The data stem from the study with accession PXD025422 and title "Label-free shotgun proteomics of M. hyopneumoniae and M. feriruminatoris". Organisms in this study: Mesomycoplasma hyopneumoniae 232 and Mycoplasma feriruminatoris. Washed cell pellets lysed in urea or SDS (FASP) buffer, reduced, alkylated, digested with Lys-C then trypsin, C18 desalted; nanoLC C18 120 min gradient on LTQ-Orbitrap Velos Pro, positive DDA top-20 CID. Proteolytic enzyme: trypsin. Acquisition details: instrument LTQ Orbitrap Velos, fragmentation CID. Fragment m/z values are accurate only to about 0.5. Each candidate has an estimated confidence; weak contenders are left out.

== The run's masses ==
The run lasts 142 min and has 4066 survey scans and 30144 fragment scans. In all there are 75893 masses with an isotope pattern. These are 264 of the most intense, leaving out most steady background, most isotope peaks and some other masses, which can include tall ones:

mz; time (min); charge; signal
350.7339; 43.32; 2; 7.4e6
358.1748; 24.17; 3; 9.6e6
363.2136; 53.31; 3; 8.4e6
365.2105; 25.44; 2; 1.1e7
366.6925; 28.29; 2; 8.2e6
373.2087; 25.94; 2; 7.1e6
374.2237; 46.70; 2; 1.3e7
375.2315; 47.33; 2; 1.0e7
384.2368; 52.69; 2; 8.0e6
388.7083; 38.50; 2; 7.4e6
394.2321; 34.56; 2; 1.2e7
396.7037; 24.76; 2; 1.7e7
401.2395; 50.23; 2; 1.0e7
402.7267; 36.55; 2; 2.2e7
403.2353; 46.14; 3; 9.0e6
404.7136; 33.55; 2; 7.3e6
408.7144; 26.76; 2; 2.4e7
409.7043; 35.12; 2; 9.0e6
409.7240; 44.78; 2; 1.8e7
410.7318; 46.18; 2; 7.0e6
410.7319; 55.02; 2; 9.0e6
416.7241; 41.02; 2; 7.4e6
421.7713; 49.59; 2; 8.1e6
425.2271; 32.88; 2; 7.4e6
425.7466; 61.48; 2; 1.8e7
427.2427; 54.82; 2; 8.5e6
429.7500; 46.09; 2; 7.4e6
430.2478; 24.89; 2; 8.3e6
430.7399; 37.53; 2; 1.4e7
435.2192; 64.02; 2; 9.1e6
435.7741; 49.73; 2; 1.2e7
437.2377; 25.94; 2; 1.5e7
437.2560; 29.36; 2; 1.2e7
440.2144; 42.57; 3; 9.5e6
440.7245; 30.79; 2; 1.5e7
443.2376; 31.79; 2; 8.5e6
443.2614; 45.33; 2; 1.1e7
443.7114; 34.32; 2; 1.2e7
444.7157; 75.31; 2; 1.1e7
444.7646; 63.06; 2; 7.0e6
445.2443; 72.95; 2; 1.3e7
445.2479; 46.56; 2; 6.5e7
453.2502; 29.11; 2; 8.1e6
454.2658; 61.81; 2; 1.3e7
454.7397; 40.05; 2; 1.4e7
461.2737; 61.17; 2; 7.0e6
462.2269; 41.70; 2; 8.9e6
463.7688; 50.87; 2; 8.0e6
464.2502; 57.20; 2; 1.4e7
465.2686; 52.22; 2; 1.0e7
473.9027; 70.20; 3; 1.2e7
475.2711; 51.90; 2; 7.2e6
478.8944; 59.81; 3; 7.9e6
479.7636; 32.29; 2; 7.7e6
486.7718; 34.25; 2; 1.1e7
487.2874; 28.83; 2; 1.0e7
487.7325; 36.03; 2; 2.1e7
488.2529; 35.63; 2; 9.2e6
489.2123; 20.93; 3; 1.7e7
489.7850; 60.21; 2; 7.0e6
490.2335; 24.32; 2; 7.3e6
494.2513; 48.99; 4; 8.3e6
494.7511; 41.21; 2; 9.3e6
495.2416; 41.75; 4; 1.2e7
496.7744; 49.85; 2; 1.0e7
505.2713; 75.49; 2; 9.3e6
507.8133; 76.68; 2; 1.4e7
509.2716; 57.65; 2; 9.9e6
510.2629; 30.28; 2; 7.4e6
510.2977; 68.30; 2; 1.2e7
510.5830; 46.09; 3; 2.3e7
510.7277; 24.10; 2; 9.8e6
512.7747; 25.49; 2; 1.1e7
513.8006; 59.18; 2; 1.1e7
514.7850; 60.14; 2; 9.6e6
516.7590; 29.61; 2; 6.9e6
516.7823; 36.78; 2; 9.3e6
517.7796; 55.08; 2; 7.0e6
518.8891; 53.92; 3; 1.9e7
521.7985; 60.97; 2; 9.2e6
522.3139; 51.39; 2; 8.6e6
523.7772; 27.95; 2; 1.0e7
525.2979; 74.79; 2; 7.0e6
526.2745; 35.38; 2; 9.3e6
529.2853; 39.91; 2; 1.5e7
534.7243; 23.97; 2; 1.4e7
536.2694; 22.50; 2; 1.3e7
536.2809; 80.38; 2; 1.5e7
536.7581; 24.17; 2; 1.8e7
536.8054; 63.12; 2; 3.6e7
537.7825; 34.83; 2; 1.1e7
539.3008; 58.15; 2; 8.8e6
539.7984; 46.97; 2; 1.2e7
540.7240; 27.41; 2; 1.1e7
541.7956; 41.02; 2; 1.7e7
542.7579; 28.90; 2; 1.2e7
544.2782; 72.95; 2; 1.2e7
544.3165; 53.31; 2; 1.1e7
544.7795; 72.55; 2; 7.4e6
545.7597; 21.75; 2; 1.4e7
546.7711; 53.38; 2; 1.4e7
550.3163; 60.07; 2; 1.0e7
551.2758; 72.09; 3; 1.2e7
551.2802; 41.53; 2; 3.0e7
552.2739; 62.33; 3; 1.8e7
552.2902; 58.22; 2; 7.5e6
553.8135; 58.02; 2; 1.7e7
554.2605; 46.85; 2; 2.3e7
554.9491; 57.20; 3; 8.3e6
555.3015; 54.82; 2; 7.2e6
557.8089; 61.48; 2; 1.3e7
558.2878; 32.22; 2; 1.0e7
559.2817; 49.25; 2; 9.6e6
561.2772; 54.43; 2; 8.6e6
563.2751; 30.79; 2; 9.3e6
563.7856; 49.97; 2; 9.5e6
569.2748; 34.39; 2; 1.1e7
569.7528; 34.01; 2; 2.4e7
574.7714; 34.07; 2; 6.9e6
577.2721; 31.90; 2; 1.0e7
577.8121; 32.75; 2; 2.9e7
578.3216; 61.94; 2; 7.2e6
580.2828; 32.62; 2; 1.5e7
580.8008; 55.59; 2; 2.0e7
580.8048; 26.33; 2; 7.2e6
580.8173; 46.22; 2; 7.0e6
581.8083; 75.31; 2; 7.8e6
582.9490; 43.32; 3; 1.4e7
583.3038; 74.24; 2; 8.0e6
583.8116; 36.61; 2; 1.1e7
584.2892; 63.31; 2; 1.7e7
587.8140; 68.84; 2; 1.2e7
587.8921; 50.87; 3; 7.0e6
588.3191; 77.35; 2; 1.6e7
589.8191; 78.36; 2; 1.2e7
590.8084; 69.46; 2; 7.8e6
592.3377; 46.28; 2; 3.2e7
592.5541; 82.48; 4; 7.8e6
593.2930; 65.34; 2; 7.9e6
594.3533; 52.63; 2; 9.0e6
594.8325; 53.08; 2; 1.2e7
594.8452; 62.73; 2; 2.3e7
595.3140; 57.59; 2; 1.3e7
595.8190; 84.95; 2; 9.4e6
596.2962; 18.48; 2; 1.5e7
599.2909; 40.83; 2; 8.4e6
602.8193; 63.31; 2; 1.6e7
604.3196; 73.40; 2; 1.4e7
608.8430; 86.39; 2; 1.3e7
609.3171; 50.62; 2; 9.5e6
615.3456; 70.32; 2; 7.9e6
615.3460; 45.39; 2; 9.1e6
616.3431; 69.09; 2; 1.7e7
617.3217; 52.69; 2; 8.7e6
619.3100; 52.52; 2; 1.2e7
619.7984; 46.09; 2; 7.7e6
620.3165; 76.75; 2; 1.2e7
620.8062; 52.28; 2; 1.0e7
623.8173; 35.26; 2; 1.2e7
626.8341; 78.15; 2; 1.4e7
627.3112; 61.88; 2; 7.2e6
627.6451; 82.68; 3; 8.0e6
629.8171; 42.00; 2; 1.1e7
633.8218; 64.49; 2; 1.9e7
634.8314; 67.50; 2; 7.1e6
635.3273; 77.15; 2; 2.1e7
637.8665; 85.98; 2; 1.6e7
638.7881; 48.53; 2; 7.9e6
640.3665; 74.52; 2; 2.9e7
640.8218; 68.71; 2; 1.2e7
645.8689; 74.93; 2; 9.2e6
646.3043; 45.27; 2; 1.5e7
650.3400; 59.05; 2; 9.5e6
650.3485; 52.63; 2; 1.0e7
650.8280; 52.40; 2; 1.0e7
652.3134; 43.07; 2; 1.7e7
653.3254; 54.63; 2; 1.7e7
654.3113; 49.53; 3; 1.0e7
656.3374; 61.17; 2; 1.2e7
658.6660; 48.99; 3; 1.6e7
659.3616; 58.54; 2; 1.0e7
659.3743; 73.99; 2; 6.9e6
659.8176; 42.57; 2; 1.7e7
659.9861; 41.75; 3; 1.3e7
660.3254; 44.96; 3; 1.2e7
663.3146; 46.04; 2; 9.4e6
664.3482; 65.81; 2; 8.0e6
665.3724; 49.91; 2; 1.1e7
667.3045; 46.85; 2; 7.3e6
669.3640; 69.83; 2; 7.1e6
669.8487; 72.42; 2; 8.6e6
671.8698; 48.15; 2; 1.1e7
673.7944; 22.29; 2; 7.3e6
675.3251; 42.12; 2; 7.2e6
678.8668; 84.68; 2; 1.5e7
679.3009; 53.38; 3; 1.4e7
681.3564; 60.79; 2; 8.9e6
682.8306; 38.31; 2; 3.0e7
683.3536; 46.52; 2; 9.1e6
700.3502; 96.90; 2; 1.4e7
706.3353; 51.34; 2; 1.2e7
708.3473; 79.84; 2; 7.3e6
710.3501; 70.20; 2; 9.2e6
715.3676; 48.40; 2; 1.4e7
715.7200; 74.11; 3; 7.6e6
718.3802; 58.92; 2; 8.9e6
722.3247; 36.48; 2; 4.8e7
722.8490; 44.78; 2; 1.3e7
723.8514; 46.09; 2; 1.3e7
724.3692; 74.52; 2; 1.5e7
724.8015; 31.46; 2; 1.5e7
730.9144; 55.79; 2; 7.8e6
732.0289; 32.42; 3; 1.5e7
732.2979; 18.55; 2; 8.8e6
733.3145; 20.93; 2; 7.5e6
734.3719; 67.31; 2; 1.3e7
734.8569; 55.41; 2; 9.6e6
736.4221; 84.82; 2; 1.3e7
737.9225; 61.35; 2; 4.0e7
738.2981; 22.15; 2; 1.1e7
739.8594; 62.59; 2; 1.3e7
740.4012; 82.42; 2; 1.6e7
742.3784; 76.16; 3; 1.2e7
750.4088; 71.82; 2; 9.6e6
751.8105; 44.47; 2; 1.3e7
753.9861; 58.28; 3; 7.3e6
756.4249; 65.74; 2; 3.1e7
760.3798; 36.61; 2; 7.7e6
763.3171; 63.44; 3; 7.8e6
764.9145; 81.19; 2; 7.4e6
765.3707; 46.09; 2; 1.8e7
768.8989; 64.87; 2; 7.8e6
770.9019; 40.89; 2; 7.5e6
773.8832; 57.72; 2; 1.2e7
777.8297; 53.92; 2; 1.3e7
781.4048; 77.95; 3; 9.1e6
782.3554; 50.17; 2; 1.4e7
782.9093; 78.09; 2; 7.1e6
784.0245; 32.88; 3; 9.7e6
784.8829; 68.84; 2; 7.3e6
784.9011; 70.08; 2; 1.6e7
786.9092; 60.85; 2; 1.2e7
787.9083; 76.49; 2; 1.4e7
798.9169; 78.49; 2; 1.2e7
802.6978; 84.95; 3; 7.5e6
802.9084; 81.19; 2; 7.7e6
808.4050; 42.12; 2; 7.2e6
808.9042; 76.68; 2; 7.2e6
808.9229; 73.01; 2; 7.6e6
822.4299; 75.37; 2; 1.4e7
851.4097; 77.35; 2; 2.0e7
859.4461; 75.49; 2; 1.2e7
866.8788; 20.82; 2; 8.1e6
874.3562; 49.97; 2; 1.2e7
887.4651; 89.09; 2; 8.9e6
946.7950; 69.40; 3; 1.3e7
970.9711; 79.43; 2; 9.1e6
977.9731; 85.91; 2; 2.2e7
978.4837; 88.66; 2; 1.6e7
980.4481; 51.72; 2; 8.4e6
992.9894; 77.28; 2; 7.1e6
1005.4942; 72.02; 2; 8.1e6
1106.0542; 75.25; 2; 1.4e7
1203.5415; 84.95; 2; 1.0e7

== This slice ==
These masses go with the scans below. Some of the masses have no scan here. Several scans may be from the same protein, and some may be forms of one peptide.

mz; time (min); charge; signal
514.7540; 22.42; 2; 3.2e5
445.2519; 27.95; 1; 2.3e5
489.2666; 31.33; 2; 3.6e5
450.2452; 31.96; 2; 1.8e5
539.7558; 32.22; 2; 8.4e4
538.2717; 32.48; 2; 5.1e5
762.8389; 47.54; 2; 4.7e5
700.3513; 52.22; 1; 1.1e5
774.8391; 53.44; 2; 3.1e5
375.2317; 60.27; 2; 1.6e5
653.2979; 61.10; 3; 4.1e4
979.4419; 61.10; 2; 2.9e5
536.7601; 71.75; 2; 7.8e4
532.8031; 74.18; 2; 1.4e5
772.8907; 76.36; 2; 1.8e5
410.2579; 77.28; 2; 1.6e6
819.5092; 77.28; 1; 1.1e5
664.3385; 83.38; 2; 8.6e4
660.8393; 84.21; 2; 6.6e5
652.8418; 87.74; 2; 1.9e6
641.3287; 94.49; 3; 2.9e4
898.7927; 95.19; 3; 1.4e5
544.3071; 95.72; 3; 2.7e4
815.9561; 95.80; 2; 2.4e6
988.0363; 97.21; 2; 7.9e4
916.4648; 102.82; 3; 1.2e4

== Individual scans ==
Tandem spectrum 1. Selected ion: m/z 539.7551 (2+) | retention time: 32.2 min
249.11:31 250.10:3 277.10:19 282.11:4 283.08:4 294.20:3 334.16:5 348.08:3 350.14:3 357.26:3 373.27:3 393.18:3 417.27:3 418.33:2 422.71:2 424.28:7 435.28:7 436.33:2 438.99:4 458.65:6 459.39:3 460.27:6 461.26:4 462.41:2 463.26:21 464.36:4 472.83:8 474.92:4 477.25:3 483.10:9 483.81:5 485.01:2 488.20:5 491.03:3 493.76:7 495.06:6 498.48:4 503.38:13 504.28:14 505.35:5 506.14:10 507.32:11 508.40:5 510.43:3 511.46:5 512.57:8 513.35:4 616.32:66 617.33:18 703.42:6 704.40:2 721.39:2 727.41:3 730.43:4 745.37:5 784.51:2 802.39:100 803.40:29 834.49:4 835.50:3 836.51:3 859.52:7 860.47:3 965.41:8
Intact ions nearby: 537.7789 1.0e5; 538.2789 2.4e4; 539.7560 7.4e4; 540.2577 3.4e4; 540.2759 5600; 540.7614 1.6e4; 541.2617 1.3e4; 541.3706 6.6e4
Best candidate: LYGEPEENK - favoured
Peak assignments:
* 249.11 = a2
* 277.10 = b2
* 334.16 = b3
* 435.28 = a4
* 463.26 = b4
* 464.36 = b4 isotope
* 483.10 = y8²⁺
* 616.32 = y5
* 617.33 = y5 isotope
* 727.41 = y6-H2O
* 745.37 = y6
* 802.39 = y7
* 803.40 = y7 isotope
* 965.41 = y8

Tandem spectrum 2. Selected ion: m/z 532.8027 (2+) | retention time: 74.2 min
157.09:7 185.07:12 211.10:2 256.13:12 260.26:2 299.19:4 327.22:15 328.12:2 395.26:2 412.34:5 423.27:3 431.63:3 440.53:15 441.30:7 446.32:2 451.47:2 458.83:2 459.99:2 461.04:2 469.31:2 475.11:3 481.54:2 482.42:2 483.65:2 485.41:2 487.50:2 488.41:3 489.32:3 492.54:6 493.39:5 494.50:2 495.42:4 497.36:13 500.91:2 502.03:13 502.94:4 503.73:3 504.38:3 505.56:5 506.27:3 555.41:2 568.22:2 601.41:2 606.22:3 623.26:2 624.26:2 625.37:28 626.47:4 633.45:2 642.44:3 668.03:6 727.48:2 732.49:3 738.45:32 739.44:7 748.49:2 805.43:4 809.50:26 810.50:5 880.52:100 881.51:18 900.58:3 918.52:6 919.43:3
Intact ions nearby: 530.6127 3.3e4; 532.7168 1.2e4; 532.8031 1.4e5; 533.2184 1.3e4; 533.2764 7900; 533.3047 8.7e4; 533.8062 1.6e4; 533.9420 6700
Best candidate: AIAALDSYLK - secure
Peak assignments:
* 157.09 = a2
* 185.07 = b2
* 256.13 = b3
* 260.26 = y2
* 299.19 = a4
* 327.22 = b4
* 412.34 = a5
* 423.27 = y3
* 497.36 = y9²⁺
* 625.37 = y5
* 626.47 = y5 isotope
* 642.44 = b7
* 738.45 = y6
* 739.44 = y6 isotope
* 805.43 = b8
* 809.50 = y7
* 810.50 = y7 isotope
* 880.52 = y8
* 881.51 = y8 isotope
* 900.58 = b9-H2O
* 918.52 = b9
* 919.43 = b9 isotope

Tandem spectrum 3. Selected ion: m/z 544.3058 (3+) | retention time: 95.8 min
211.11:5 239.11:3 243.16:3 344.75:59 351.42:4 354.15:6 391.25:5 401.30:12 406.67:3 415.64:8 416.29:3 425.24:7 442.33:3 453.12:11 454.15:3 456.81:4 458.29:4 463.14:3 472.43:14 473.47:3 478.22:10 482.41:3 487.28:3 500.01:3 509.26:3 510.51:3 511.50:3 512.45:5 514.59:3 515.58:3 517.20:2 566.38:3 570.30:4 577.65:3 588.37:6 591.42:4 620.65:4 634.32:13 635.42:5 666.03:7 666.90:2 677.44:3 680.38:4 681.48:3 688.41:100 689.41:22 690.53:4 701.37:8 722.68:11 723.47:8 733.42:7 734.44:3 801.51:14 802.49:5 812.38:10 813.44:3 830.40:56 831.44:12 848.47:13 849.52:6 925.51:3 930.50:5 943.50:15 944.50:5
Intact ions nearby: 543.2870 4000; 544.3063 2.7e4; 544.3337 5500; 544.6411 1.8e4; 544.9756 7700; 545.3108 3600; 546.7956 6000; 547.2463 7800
Best candidate: TGSLTQLEIPLSFPK - secure
Peak assignments:
* 344.75 = y6²⁺
* 391.25 = y3
* 401.30 = y7²⁺
* 415.64 = b8²⁺
* 472.43 = b9²⁺
* 478.22 = y4
* 570.30 = b6-H2O
* 588.37 = b6
* 591.42 = y5
* 688.41 = y6
* 689.41 = y6 isotope
* 701.37 = b7
* 801.51 = y7
* 802.49 = y7 isotope
* 812.38 = b8-H2O
* 813.44 = b8-H2O isotope
* 830.40 = b8
* 831.44 = b8 isotope
* 925.51 = b9-H2O
* 930.50 = y8
* 943.50 = b9
* 944.50 = b9 isotope

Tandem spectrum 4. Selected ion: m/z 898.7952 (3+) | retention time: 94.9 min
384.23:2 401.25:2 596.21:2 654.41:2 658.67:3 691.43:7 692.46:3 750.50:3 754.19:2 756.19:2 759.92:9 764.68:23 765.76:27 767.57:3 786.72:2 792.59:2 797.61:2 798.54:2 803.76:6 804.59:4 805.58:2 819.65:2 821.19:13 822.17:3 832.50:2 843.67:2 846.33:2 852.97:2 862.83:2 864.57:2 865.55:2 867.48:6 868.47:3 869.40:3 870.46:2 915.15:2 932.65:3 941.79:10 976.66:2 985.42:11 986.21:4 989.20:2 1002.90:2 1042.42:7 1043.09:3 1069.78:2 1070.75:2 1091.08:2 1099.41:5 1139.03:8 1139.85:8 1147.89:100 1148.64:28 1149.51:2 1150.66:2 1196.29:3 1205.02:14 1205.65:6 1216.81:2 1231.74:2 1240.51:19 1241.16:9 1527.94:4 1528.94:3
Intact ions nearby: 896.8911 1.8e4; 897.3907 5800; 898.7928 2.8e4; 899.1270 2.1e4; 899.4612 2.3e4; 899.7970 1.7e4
Best candidate: SQANPNNSLQLPDVFHQLPQFATK - secure
Peak assignments:
* 401.25 = b4
* 658.67 = y11²⁺
* 691.43 = y6
* 692.46 = y6 isotope
* 764.68 = y13²⁺
* 765.76 = y20³⁺
* 803.76 = y21³⁺
* 821.19 = y14²⁺
* 932.65 = y8
* 941.79 = y16²⁺
* 985.42 = y17²⁺
* 1002.90 = b18²⁺
* 1099.41 = y19²⁺
* 1147.89 = y20²⁺
* 1205.02 = y21²⁺
* 1216.81 = y10
* 1240.51 = y22²⁺
* 1527.94 = y13
* 1528.94 = y13 isotope

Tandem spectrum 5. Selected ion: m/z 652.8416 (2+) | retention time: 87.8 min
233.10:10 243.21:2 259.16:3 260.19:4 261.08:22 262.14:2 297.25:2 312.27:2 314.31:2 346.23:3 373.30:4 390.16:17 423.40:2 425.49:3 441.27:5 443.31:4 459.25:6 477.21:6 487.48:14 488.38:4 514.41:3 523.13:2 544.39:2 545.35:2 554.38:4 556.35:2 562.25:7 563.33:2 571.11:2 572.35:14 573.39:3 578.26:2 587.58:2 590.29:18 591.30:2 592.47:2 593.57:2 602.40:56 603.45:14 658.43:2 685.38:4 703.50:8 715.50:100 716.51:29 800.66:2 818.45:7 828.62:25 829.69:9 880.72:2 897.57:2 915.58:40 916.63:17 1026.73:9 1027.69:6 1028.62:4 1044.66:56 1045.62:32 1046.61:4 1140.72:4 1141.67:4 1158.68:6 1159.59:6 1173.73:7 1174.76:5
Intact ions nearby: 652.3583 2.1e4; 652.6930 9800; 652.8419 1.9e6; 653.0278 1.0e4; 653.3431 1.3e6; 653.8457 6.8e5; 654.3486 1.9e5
Best candidate: MEESLLDNIIK - secure
Peak assignments:
* 233.10 = a2
* 260.19 = y2
* 261.08 = b2
* 373.30 = y3
* 390.16 = b3
* 459.25 = b4-H2O
* 477.21 = b4
* 487.48 = y4
* 488.38 = y4 isotope
* 572.35 = b5-H2O
* 573.39 = b5-H2O isotope
* 590.29 = b5
* 591.30 = b5 isotope
* 602.40 = y5
* 603.45 = y5 isotope
* 685.38 = b6-H2O
* 703.50 = b6
* 715.50 = y6
* 716.51 = y6 isotope
* 818.45 = b7
* 828.62 = y7
* 829.69 = y7 isotope
* 897.57 = y8-H2O
* 915.58 = y8
* 916.63 = y8 isotope
* 1026.73 = y9-H2O
* 1044.66 = y9
* 1140.72 = b10-H2O
* 1141.67 = b10-NH3
* 1158.68 = b10
* 1173.73 = y10
* 1174.76 = y10 isotope

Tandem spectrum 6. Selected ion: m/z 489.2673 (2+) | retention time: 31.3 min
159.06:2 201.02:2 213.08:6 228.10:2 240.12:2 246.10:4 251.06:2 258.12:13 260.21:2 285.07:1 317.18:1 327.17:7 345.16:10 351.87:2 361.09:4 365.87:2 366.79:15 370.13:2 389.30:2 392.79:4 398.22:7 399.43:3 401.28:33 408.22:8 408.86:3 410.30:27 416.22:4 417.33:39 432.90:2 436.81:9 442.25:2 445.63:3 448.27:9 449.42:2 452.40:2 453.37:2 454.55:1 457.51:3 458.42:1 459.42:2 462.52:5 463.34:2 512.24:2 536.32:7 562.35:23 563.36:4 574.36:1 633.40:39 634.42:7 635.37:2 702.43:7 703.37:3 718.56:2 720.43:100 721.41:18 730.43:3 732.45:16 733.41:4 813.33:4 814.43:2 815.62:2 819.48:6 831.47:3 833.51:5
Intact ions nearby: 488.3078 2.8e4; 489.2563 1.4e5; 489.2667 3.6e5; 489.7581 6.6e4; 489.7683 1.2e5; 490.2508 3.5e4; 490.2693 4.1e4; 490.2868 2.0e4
Best candidate: SGLSANSTIK - secure
Peak assignments:
* 258.12 = b3
* 327.17 = b4-H2O
* 345.16 = b4
* 398.22 = b5-H2O
* 408.22 = y8-H2O²⁺
* 416.22 = b5
* 417.33 = y8²⁺
* 436.81 = y9-H2O²⁺
* 448.27 = y4
* 449.42 = y4 isotope
* 562.35 = y5
* 563.36 = y5 isotope
* 633.40 = y6
* 634.42 = y6 isotope
* 702.43 = y7-H2O
* 720.43 = y7
* 721.41 = y7 isotope
* 813.33 = b9-H2O
* 831.47 = b9
* 833.51 = y8

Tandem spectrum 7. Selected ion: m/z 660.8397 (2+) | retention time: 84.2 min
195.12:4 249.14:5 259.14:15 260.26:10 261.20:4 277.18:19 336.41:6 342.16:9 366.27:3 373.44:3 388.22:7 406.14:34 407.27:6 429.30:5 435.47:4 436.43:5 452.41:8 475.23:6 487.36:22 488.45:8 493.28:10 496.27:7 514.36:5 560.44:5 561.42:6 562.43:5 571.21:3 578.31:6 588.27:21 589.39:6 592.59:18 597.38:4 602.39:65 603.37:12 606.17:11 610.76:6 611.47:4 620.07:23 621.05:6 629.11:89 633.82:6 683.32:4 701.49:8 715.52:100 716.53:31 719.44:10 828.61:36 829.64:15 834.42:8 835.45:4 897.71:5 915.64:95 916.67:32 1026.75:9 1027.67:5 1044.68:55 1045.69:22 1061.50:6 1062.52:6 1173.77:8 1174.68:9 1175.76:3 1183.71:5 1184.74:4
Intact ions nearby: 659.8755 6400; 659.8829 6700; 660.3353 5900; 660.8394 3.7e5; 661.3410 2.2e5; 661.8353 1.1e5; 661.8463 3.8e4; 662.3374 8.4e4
Relative to scan 5, the neutral mass is about 16.00 Da heavier. The peaks in common include scan 5's y3, y4, y5, y6, y7, y8, y9 and y10. Shifted by that mass: scan 5's b2 to 277.18, b3 to 406.14, b4 to 493.28, b6 to 719.44, b7 to 834.42.
Best candidate: M(+15.99)EESLLDNIIK - secure
Peak assignments:
* 249.14 = a2
* 259.14 = b2-H2O
* 260.26 = y2
* 277.18 = b2
* 373.44 = y3
* 388.22 = b3-H2O
* 406.14 = b3
* 407.27 = b3 isotope
* 475.23 = b4-H2O
* 487.36 = y4
* 488.45 = y4 isotope
* 493.28 = b4
* 588.27 = b5-H2O
* 589.39 = b5-H2O isotope
* 602.39 = y5
* 603.37 = y5 isotope
* 701.49 = b6-H2O
* 715.52 = y6
* 716.53 = y6 isotope
* 719.44 = b6
* 828.61 = y7
* 829.64 = y7 isotope
* 834.42 = b7
* 835.45 = b7 isotope
* 897.71 = y8-H2O
* 915.64 = y8
* 916.67 = y8 isotope
* 1026.75 = y9-H2O
* 1044.68 = y9
* 1045.69 = y9 isotope
* 1061.50 = b9
* 1173.77 = y10
* 1174.68 = b10
* 1175.76 = b10 isotope

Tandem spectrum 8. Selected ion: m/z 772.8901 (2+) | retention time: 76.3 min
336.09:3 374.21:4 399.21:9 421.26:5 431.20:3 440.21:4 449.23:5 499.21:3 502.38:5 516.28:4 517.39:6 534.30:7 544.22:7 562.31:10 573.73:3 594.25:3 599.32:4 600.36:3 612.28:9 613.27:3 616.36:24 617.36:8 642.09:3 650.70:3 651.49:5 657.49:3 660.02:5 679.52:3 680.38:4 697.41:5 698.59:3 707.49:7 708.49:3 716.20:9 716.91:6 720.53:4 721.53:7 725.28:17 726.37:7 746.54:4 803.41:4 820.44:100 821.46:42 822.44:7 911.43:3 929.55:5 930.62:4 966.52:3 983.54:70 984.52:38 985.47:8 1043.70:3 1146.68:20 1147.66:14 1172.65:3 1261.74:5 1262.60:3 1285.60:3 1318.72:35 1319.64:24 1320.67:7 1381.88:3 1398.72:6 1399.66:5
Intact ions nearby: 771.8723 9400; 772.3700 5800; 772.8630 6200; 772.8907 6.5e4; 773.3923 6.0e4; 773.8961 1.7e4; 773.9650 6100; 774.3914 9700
Best candidate: LLGDYYGFNQNIK - secure
Peak assignments:
* 374.21 = y3
* 399.21 = b4
* 502.38 = y4
* 534.30 = a5
* 544.22 = b5-H2O
* 562.31 = b5
* 599.32 = y5-NH3
* 616.36 = y5
* 617.36 = y5 isotope
* 660.02 = y11²⁺
* 697.41 = a6
* 716.20 = y12²⁺
* 725.28 = b6
* 726.37 = b6 isotope
* 803.41 = y7-NH3
* 820.44 = y7
* 821.46 = y7 isotope
* 911.43 = b8-H2O
* 929.55 = b8
* 930.62 = b8 isotope
* 966.52 = y8-NH3
* 983.54 = y8
* 984.52 = y8 isotope
* 1146.68 = y9
* 1147.66 = y9 isotope
* 1261.74 = y10
* 1262.60 = y10 isotope
* 1285.60 = b11
* 1318.72 = y11
* 1319.64 = y11 isotope
* 1398.72 = b12
* 1399.66 = b12 isotope

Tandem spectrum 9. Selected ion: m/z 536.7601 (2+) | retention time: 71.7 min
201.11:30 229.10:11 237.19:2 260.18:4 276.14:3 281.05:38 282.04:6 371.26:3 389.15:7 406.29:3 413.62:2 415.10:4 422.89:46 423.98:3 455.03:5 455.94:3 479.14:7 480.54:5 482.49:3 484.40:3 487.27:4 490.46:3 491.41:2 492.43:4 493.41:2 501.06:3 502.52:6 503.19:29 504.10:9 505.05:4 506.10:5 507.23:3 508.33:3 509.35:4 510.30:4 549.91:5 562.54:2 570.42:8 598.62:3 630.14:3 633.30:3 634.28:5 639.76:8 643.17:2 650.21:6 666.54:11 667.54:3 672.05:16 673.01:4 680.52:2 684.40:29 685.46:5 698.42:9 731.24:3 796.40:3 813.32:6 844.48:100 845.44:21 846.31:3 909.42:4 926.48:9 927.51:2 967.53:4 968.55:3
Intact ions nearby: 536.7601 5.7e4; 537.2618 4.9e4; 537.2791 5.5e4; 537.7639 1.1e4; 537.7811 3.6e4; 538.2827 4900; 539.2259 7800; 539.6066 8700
Best candidate: DIC(+57.02)NFYLK - secure
Peak assignments:
* 201.11 = a2
* 229.10 = b2
* 260.18 = y2
* 389.15 = b3
* 406.29 = y3-NH3
* 422.89 = y6²⁺
* 503.19 = b4
* 504.10 = b4 isotope
* 570.42 = y4
* 633.30 = b5-NH3
* 650.21 = b5
* 684.40 = y5
* 685.46 = y5 isotope
* 813.32 = b6
* 844.48 = y6
* 845.44 = y6 isotope
* 909.42 = b7-NH3
* 926.48 = b7
* 927.51 = b7 isotope

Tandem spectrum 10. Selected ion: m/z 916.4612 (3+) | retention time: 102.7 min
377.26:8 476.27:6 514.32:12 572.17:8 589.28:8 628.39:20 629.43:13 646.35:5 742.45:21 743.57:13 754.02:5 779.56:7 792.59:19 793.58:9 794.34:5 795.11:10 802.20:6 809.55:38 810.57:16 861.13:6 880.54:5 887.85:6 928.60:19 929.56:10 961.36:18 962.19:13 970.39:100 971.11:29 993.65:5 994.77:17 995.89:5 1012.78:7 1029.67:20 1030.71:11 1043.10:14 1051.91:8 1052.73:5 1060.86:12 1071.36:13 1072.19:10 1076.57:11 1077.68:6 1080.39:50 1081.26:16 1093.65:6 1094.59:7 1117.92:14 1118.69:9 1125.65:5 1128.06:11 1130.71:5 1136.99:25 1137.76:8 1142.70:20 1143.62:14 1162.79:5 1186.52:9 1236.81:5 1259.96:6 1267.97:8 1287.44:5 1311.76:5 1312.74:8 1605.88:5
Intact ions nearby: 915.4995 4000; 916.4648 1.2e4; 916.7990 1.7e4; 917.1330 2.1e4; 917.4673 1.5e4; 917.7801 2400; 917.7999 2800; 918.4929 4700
Best candidate: NVYVLGYPGIDGGNSVLTWNNPIER - secure
Peak assignments:
* 377.26 = b3
* 476.27 = b4
* 514.32 = y4
* 572.17 = y9²⁺
* 589.28 = b5
* 628.39 = y5
* 646.35 = b6
* 742.45 = y6
* 743.57 = y6 isotope
* 754.02 = b15²⁺
* 809.55 = b7
* 810.57 = b7 isotope
* 928.60 = y7
* 929.56 = y7 isotope
* 970.39 = y18²⁺
* 994.77 = b19-H2O²⁺
* 1029.67 = y8
* 1030.71 = y8 isotope
* 1051.91 = y19²⁺ or b20-H2O²⁺
* 1060.86 = b20²⁺
* 1071.36 = y20-H2O²⁺
* 1076.57 = b10
* 1077.68 = b10 isotope
* 1080.39 = y20²⁺
* 1117.92 = b21²⁺
* 1125.65 = y9-NH3
* 1136.99 = y21²⁺
* 1142.70 = y9
* 1143.62 = y9 isotope
* 1186.52 = y22²⁺
* 1267.97 = y23²⁺
* 1287.44 = b24²⁺
* 1311.76 = y11-NH3
* 1605.88 = b16

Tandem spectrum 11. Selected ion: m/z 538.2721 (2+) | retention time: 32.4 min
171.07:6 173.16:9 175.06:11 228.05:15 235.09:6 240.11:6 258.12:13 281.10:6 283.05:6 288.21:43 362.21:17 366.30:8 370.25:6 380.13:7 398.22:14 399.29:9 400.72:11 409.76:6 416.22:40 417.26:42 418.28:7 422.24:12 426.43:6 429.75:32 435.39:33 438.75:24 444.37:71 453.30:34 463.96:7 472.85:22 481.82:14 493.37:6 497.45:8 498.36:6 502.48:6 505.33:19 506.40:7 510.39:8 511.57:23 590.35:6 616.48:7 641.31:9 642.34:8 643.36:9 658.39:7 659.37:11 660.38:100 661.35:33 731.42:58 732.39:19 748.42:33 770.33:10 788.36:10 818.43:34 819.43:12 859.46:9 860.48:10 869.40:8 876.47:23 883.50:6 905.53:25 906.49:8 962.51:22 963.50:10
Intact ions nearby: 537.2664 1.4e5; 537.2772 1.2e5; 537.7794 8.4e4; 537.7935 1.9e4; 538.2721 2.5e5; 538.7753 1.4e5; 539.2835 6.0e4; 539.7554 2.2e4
Best candidate: LGSSAQDEIR - secure
Peak assignments:
* 171.07 = b2
* 175.06 = y1
* 240.11 = b3-H2O
* 258.12 = b3
* 288.21 = y2
* 366.30 = y6²⁺
* 398.22 = b5-H2O
* 409.76 = y7²⁺
* 416.22 = b5
* 417.26 = y3
* 418.28 = y3 isotope
* 453.30 = y8²⁺
* 481.82 = y9²⁺
* 641.31 = b7-H2O
* 643.36 = y5-NH3
* 659.37 = b7
* 660.38 = y5
* 661.35 = y5 isotope
* 731.42 = y6
* 732.39 = y6 isotope
* 770.33 = b8-H2O
* 788.36 = b8
* 818.43 = y7
* 819.43 = y7 isotope
* 883.50 = b9-H2O
* 905.53 = y8
* 906.49 = y8 isotope
* 962.51 = y9
* 963.50 = y9 isotope

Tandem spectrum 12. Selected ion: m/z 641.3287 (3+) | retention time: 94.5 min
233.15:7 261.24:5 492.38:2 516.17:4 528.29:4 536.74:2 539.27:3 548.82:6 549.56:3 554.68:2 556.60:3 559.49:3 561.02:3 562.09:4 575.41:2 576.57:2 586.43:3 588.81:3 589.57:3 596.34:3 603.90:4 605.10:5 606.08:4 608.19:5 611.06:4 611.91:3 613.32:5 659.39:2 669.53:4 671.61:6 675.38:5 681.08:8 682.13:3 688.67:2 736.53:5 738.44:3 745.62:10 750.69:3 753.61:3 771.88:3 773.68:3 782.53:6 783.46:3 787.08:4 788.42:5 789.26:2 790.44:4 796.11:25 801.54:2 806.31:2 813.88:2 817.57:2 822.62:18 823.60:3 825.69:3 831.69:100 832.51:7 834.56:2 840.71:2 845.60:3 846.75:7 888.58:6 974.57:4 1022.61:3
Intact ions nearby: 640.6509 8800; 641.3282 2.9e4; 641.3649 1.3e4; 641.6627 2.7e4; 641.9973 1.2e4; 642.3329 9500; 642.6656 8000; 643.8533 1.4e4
Best candidate: FLATEN(+0.98)GTIWLLDYHK - probable
Peak assignments:
* 233.15 = a2
* 261.24 = b2
* 675.38 = y5
* 681.08 = y11²⁺ or b12²⁺
* 745.62 = y12²⁺
* 788.42 = y6
* 789.26 = y6 isotope
* 796.11 = y13²⁺
* 822.62 = y14-H2O²⁺
* 831.69 = y14²⁺
* 974.57 = y7

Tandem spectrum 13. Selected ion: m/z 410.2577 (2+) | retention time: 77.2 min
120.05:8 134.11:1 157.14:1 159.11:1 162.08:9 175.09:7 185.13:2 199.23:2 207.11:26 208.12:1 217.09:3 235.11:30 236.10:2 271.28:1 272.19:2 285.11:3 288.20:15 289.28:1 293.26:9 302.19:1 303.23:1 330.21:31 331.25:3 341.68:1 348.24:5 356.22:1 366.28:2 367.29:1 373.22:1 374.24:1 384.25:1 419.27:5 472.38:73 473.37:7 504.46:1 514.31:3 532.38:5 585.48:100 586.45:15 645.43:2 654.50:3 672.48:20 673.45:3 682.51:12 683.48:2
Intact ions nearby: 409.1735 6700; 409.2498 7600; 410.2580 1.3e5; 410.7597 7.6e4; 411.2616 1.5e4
Best candidate: FSLAIIR - secure
Peak assignments:
* 175.09 = y1
* 207.11 = a2
* 217.09 = b2-H2O
* 235.11 = b2
* 288.20 = y2
* 293.26 = y5²⁺
* 330.21 = b3-H2O
* 348.24 = b3
* 419.27 = b4
* 472.38 = y4
* 473.37 = y4 isotope
* 514.31 = b5-H2O
* 532.38 = b5
* 585.48 = y5
* 586.45 = y5 isotope
* 654.50 = y6-H2O
* 672.48 = y6
* 673.45 = y6 isotope

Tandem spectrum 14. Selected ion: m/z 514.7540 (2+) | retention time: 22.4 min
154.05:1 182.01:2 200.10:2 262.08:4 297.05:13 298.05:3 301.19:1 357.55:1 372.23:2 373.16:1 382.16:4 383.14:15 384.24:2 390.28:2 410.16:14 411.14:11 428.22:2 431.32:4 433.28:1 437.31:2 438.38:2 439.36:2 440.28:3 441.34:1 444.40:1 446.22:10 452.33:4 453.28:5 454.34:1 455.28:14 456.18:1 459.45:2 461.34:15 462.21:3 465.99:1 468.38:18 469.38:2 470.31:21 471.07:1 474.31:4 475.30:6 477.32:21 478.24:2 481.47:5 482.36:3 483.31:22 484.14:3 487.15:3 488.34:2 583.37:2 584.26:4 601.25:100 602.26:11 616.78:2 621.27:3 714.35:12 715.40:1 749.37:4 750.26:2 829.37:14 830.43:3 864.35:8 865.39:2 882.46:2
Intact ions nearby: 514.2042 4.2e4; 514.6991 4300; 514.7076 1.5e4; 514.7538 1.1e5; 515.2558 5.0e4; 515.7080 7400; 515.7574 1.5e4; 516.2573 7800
Best candidate: QADLPNQDK - secure
Peak assignments:
* 182.01 = b2-H2O
* 262.08 = y2
* 297.05 = b3-H2O
* 410.16 = b4-H2O
* 428.22 = b4
* 487.15 = y4-NH3
* 583.37 = y5-H2O
* 584.26 = y5-NH3
* 601.25 = y5
* 602.26 = y5 isotope
* 621.27 = b6-H2O
* 714.35 = y6
* 715.40 = y6 isotope
* 749.37 = b7-H2O
* 829.37 = y7
* 830.43 = y7 isotope
* 864.35 = b8-H2O

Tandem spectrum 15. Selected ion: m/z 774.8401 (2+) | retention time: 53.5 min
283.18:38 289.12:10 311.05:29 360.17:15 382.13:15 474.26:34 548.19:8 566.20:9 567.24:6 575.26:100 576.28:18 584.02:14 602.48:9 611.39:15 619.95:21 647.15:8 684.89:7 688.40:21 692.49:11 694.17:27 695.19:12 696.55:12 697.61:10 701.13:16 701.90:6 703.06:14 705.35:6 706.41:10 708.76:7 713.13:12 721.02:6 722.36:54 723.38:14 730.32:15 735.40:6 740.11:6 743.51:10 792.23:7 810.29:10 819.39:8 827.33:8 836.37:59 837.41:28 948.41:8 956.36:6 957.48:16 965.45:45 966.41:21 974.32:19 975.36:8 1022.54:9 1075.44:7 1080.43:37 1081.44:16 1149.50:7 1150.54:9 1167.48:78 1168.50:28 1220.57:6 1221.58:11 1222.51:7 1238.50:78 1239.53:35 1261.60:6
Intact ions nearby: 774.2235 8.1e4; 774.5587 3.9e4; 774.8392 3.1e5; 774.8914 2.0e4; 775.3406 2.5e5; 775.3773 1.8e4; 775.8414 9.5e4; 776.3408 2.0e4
Best candidate: FYASDENFTNANR - secure
Peak assignments:
* 283.18 = a2
* 289.12 = y2
* 311.05 = b2
* 360.17 = y3
* 382.13 = b3
* 474.26 = y4
* 566.20 = b5-H2O
* 575.26 = y5
* 576.28 = y5 isotope
* 619.95 = y11²⁺
* 705.35 = y6-NH3
* 713.13 = b6
* 722.36 = y6
* 723.38 = y6 isotope
* 810.29 = b7-NH3
* 819.39 = y7-NH3
* 827.33 = b7
* 836.37 = y7
* 837.41 = y7 isotope
* 948.41 = y8-NH3
* 956.36 = b8-H2O
* 965.45 = y8
* 966.41 = y8 isotope
* 974.32 = b8
* 975.36 = b8 isotope
* 1075.44 = b9
* 1080.43 = y9
* 1081.44 = y9 isotope
* 1149.50 = y10-H2O
* 1167.48 = y10
* 1168.50 = y10 isotope
* 1220.57 = y11-H2O
* 1238.50 = y11
* 1239.53 = y11 isotope

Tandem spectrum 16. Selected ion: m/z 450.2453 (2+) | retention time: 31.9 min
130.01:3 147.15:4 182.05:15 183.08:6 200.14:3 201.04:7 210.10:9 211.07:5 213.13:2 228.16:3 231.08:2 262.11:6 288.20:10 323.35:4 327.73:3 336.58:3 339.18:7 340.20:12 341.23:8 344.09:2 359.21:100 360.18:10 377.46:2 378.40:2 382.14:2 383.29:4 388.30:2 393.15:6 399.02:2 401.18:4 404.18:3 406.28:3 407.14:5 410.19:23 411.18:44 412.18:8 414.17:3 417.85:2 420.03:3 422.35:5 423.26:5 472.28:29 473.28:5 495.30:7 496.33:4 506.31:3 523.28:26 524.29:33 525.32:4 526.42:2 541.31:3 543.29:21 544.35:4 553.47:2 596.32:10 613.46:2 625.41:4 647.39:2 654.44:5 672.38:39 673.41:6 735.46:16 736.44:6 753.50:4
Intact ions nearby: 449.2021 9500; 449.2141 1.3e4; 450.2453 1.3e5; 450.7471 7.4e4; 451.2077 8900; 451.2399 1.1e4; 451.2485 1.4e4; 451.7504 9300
Best candidate: QVEALPDK - secure
Peak assignments:
* 147.15 = y1
* 200.14 = a2
* 210.10 = b2-H2O
* 228.16 = b2
* 262.11 = y2
* 339.18 = b3-H2O
* 340.20 = b3-NH3
* 359.21 = y3
* 360.18 = y3 isotope
* 410.19 = b4-H2O
* 411.18 = b4-NH3
* 412.18 = b4-NH3 isotope
* 472.28 = y4
* 473.28 = y4 isotope
* 523.28 = b5-H2O
* 524.29 = b5-NH3
* 541.31 = b5
* 543.29 = y5
* 544.35 = y5 isotope
* 654.44 = y6-H2O
* 672.38 = y6
* 673.41 = y6 isotope
* 735.46 = b7-H2O

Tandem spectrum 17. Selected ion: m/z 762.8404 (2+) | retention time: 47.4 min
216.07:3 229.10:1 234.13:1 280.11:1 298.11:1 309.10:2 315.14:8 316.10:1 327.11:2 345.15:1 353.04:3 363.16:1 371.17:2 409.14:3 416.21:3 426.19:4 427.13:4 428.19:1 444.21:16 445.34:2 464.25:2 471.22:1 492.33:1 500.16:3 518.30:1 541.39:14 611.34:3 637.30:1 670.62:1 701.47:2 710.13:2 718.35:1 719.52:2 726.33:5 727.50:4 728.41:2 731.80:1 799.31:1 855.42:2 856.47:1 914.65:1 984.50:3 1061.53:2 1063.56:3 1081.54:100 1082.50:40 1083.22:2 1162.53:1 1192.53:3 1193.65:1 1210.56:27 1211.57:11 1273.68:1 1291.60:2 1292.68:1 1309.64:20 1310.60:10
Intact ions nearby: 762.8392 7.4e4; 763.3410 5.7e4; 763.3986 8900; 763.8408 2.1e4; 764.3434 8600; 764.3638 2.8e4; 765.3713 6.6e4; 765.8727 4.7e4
Best candidate: SQVEPEEDFTESK - secure
Peak assignments:
* 216.07 = b2
* 315.14 = b3
* 416.21 = a4
* 426.19 = b4-H2O
* 427.13 = b4-NH3
* 428.19 = b4-NH3 isotope
* 444.21 = b4
* 445.34 = b4 isotope
* 464.25 = y4
* 541.39 = b5 or y9²⁺
* 611.34 = y5
* 719.52 = y12²⁺
* 726.33 = y6
* 855.42 = y7
* 856.47 = y7 isotope
* 984.50 = y8
* 1061.53 = b9
* 1063.56 = y9-H2O
* 1081.54 = y9
* 1082.50 = y9 isotope
* 1162.53 = b10
* 1192.53 = y10-H2O
* 1193.65 = y10-H2O isotope
* 1210.56 = y10
* 1211.57 = y10 isotope
* 1309.64 = y11
* 1310.60 = y11 isotope

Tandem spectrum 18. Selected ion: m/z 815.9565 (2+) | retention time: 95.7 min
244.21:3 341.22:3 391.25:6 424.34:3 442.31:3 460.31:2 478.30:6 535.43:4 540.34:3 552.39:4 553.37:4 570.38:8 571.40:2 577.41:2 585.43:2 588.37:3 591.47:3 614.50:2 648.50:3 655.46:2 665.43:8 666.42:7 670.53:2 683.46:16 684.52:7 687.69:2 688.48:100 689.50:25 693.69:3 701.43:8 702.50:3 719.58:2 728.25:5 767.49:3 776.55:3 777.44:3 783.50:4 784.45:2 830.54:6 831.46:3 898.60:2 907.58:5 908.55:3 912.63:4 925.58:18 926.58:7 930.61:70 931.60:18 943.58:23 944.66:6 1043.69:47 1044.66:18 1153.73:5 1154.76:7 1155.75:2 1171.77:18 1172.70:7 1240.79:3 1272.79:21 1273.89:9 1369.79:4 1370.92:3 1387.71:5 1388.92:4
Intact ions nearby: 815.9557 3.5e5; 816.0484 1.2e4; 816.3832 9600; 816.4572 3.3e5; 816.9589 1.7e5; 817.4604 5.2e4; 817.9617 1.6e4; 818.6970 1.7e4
Same neutral mass as scan 3, at another charge and at about the same time. The peaks in common include that scan's b7, b8, b9, y3, y4, y5, y6 and y8.
Best candidate: TGSLTQLEIPLSFPK - secure
Peak assignments:
* 244.21 = y2
* 341.22 = b4-H2O
* 391.25 = y3
* 442.31 = b5-H2O
* 478.30 = y4
* 570.38 = b6-H2O
* 588.37 = b6
* 591.47 = y5
* 670.53 = y6-H2O
* 683.46 = b7-H2O
* 688.48 = y6
* 689.50 = y6 isotope
* 701.43 = b7
* 702.50 = b7 isotope
* 783.50 = y7-H2O
* 830.54 = b8
* 831.46 = b8 isotope
* 912.63 = y8-H2O
* 925.58 = b9-H2O
* 930.61 = y8
* 931.60 = y8 isotope
* 943.58 = b9
* 944.66 = b9 isotope
* 1043.69 = y9
* 1044.66 = y9 isotope
* 1154.76 = y10-NH3
* 1155.75 = y10-NH3 isotope
* 1171.77 = y10
* 1172.70 = y10 isotope
* 1240.79 = b12
* 1272.79 = y11
* 1273.89 = y11 isotope
* 1369.79 = b13-H2O
* 1387.71 = b13

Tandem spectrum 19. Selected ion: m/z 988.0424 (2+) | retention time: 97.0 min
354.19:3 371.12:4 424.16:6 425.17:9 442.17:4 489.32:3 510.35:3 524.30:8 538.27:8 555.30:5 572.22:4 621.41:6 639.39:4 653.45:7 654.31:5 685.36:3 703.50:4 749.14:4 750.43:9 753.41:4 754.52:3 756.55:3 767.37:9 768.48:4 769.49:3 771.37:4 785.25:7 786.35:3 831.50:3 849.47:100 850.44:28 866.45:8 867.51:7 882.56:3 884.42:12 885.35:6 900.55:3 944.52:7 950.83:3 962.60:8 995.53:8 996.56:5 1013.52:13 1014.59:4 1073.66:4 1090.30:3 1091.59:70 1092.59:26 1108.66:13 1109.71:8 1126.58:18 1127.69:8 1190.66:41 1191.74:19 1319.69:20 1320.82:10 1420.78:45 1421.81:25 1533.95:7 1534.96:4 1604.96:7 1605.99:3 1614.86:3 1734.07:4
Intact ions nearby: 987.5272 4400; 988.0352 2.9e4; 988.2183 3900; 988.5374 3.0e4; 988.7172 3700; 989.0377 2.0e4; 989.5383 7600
Best candidate: QLEAITEVEIPVEYTLK - probable
Peak assignments:
* 354.19 = b3-NH3
* 371.12 = b3
* 424.16 = b4-H2O
* 425.17 = b4-NH3
* 442.17 = b4
* 524.30 = y4
* 538.27 = b5-NH3
* 555.30 = b5
* 639.39 = b6-NH3
* 653.45 = y5
* 767.37 = b7-H2O
* 785.25 = b7
* 786.35 = b7 isotope
* 831.50 = y7-H2O
* 849.47 = y7
* 850.44 = y7 isotope
* 866.45 = b8-H2O
* 884.42 = b8
* 885.35 = b8 isotope
* 944.52 = y8-H2O
* 962.60 = y8
* 995.53 = b9-H2O
* 1013.52 = b9
* 1014.59 = b9 isotope
* 1073.66 = y9-H2O
* 1091.59 = y9
* 1092.59 = y9 isotope
* 1108.66 = b10-H2O
* 1109.71 = b10-H2O isotope
* 1126.58 = b10
* 1127.69 = b10 isotope
* 1190.66 = y10
* 1191.74 = y10 isotope
* 1319.69 = y11
* 1320.82 = y11 isotope
* 1420.78 = y12
* 1421.81 = y12 isotope
* 1533.95 = y13
* 1534.96 = y13 isotope
* 1604.96 = y14
* 1605.99 = y14 isotope
* 1614.86 = b14

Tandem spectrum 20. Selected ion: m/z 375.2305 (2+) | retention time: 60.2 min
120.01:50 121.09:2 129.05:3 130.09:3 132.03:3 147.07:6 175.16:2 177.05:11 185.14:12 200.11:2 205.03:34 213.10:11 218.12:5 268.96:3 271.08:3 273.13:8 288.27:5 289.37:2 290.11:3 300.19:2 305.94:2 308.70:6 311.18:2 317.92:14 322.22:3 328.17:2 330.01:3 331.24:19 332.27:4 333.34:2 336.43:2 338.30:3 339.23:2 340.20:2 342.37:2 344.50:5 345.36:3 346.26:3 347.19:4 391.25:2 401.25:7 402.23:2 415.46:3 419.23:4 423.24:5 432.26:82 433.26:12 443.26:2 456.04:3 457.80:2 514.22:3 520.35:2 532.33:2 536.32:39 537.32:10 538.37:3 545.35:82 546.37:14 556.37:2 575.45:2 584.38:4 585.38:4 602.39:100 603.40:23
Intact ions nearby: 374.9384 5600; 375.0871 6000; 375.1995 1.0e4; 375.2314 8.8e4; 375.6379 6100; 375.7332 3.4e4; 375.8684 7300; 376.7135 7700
Best candidate: FGITLAK - secure
Peak assignments:
* 129.05 = y1-H2O
* 130.09 = y1-NH3
* 147.07 = y1
* 177.05 = a2
* 200.11 = y2-H2O
* 205.03 = b2
* 218.12 = y2
* 273.13 = y5²⁺
* 290.11 = a3
* 300.19 = b3-H2O
* 331.24 = y3
* 401.25 = b4-H2O
* 402.23 = b4-H2O isotope
* 419.23 = b4
* 432.26 = y4
* 433.26 = y4 isotope
* 532.33 = b5
* 545.35 = y5
* 546.37 = y5 isotope
* 584.38 = y6-H2O
* 602.39 = y6

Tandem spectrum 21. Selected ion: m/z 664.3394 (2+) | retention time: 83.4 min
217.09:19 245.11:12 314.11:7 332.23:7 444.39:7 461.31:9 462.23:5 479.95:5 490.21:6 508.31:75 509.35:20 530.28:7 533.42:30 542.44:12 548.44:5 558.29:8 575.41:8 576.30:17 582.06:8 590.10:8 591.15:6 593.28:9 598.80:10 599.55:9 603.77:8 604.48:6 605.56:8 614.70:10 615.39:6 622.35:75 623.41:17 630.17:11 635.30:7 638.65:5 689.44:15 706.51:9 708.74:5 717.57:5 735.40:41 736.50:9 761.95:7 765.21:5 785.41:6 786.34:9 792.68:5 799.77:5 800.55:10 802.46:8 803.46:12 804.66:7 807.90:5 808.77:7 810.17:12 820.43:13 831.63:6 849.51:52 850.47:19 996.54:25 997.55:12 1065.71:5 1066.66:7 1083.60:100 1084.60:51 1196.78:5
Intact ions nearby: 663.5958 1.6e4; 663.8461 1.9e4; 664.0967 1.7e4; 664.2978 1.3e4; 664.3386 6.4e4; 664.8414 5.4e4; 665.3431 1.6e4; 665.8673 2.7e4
Best candidate: MLSFNLNPYTK - secure
Peak assignments:
* 217.09 = a2
* 245.11 = b2
* 314.11 = b3-H2O
* 332.23 = b3
* 461.31 = b4-H2O
* 508.31 = y4
* 509.35 = y4 isotope
* 533.42 = y9-H2O²⁺
* 542.44 = y9²⁺
* 575.41 = b5-H2O
* 576.30 = b5-NH3
* 593.28 = b5
* 598.80 = y10²⁺
* 604.48 = y5-H2O
* 622.35 = y5
* 623.41 = y5 isotope
* 689.44 = b6-NH3
* 706.51 = b6
* 717.57 = y6-H2O
* 735.40 = y6
* 736.50 = y6 isotope
* 802.46 = b7-H2O
* 803.46 = b7-NH3
* 820.43 = b7
* 849.51 = y7
* 850.47 = y7 isotope
* 996.54 = y8
* 997.55 = y8 isotope
* 1065.71 = y9-H2O
* 1083.60 = y9
* 1084.60 = y9 isotope
* 1196.78 = y10

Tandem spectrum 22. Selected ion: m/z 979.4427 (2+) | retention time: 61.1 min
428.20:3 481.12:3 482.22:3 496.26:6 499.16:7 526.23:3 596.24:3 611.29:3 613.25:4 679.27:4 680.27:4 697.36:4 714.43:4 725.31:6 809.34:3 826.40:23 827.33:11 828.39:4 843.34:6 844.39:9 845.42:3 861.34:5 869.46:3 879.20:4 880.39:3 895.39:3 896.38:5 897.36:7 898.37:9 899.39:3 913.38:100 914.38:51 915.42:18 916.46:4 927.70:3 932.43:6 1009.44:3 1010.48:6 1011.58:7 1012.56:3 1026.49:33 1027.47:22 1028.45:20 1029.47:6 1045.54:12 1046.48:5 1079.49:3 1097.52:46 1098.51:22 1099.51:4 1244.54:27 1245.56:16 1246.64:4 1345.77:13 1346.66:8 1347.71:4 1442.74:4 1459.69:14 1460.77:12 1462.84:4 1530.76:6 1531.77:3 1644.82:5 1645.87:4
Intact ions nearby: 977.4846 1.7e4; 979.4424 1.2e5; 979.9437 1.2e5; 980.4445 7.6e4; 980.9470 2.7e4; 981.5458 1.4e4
Best candidate: SPENANTFAISTNDYEGK - secure
Peak assignments:
* 428.20 = b4
* 481.12 = b5-H2O
* 496.26 = y4
* 499.16 = b5
* 596.24 = b6-NH3
* 611.29 = y5
* 613.25 = b6
* 697.36 = b7-NH3
* 714.43 = b7
* 725.31 = y6
* 809.34 = y7-NH3
* 826.40 = y7
* 827.33 = y7 isotope
* 843.34 = b8-H2O
* 844.39 = b8-NH3
* 845.42 = b8-NH3 isotope
* 861.34 = b8
* 895.39 = y8-H2O
* 896.38 = y8-NH3
* 913.38 = y8
* 914.38 = y8 isotope
* 932.43 = b9
* 1009.44 = y9-NH3
* 1026.49 = y9
* 1045.54 = b10
* 1046.48 = b10 isotope
* 1079.49 = y10-H2O
* 1097.52 = y10
* 1098.51 = y10 isotope
* 1244.54 = y11
* 1245.56 = y11 isotope
* 1345.77 = y12
* 1346.66 = y12 isotope
* 1442.74 = y13-NH3
* 1459.69 = y13
* 1460.77 = y13 isotope
* 1530.76 = y14
* 1531.77 = y14 isotope
* 1644.82 = y15
* 1645.87 = y15 isotope

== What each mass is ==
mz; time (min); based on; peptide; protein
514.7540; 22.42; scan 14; QADLPNQDK; mhp650
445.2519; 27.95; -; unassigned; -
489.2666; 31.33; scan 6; SGLSANSTIK; mhp650
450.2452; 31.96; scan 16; QVEALPDK; mhp650
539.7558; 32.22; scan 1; LYGEPEENK (uncertain); mhp650, if the peptide is right
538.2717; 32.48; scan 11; LGSSAQDEIR; mhp464
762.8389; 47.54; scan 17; SQVEPEEDFTESK; mhp650
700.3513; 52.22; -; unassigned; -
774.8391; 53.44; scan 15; FYASDENFTNANR; mhp650
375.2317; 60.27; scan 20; FGITLAK; mhp650
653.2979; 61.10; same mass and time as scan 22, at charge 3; SPENANTFAISTNDYEGK; mhp650
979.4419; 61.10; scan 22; SPENANTFAISTNDYEGK; mhp650
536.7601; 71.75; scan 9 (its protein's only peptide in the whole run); DIC(+57.02)NFYLK; mhp296 (rests on one peptide)
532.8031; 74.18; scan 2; AIAALDSYLK; mhp650
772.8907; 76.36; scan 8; LLGDYYGFNQNIK; mhp650
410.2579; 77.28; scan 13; FSLAIIR; mhp464
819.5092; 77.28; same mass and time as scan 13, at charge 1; FSLAIIR; mhp464
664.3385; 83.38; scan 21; MLSFNLNPYTK; mhp650
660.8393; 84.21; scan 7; M(+15.99)EESLLDNIIK; ATP F0F1 synthase subunit alpha (A0ABD4SWP4)
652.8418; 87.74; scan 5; MEESLLDNIIK; ATP F0F1 synthase subunit alpha (A0ABD4SWP4)
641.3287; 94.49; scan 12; FLATEN(+0.98)GTIWLLDYHK; mhp650
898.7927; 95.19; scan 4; SQANPNNSLQLPDVFHQLPQFATK; mhp650
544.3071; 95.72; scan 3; TGSLTQLEIPLSFPK; ATP F0F1 synthase subunit alpha (A0ABD4SWP4)
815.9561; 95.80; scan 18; TGSLTQLEIPLSFPK; ATP F0F1 synthase subunit alpha (A0ABD4SWP4)
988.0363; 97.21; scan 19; QLEAITEVEIPVEYTLK; mhp464
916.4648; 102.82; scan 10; NVYVLGYPGIDGGNSVLTWNNPIER; mhp650

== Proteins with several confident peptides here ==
- Scans 2, 4, 6, 8, 10, 12, 14, 15, 16, 17, 20, 21 and 22: 13 peptides of DUF31 domain-containing protein (mhp650, Q5ZZQ7, Mesomycoplasma hyopneumoniae). These scans cover residues 74-105, 140-146, 159-174, 250-272, 314-326, 367-376, 380-388, 417-441, 452-480 and 485-497 of its 602 residues. Scan 1 may belong here too.
- Scans 3, 5, 7 and 18: 2 peptides of ATP F0F1 synthase subunit alpha (FEF30_02985, A0ABD4SWP4, Mesomycoplasma hyopneumoniae). These scans cover residues 479-504 of its 512 residues.
- Scans 11, 13 and 19: 3 peptides of Uncharacterized protein (mhp464, Q600J1, Mesomycoplasma hyopneumoniae). These scans cover residues 37-43, 62-71 and 210-226 of its 259 residues.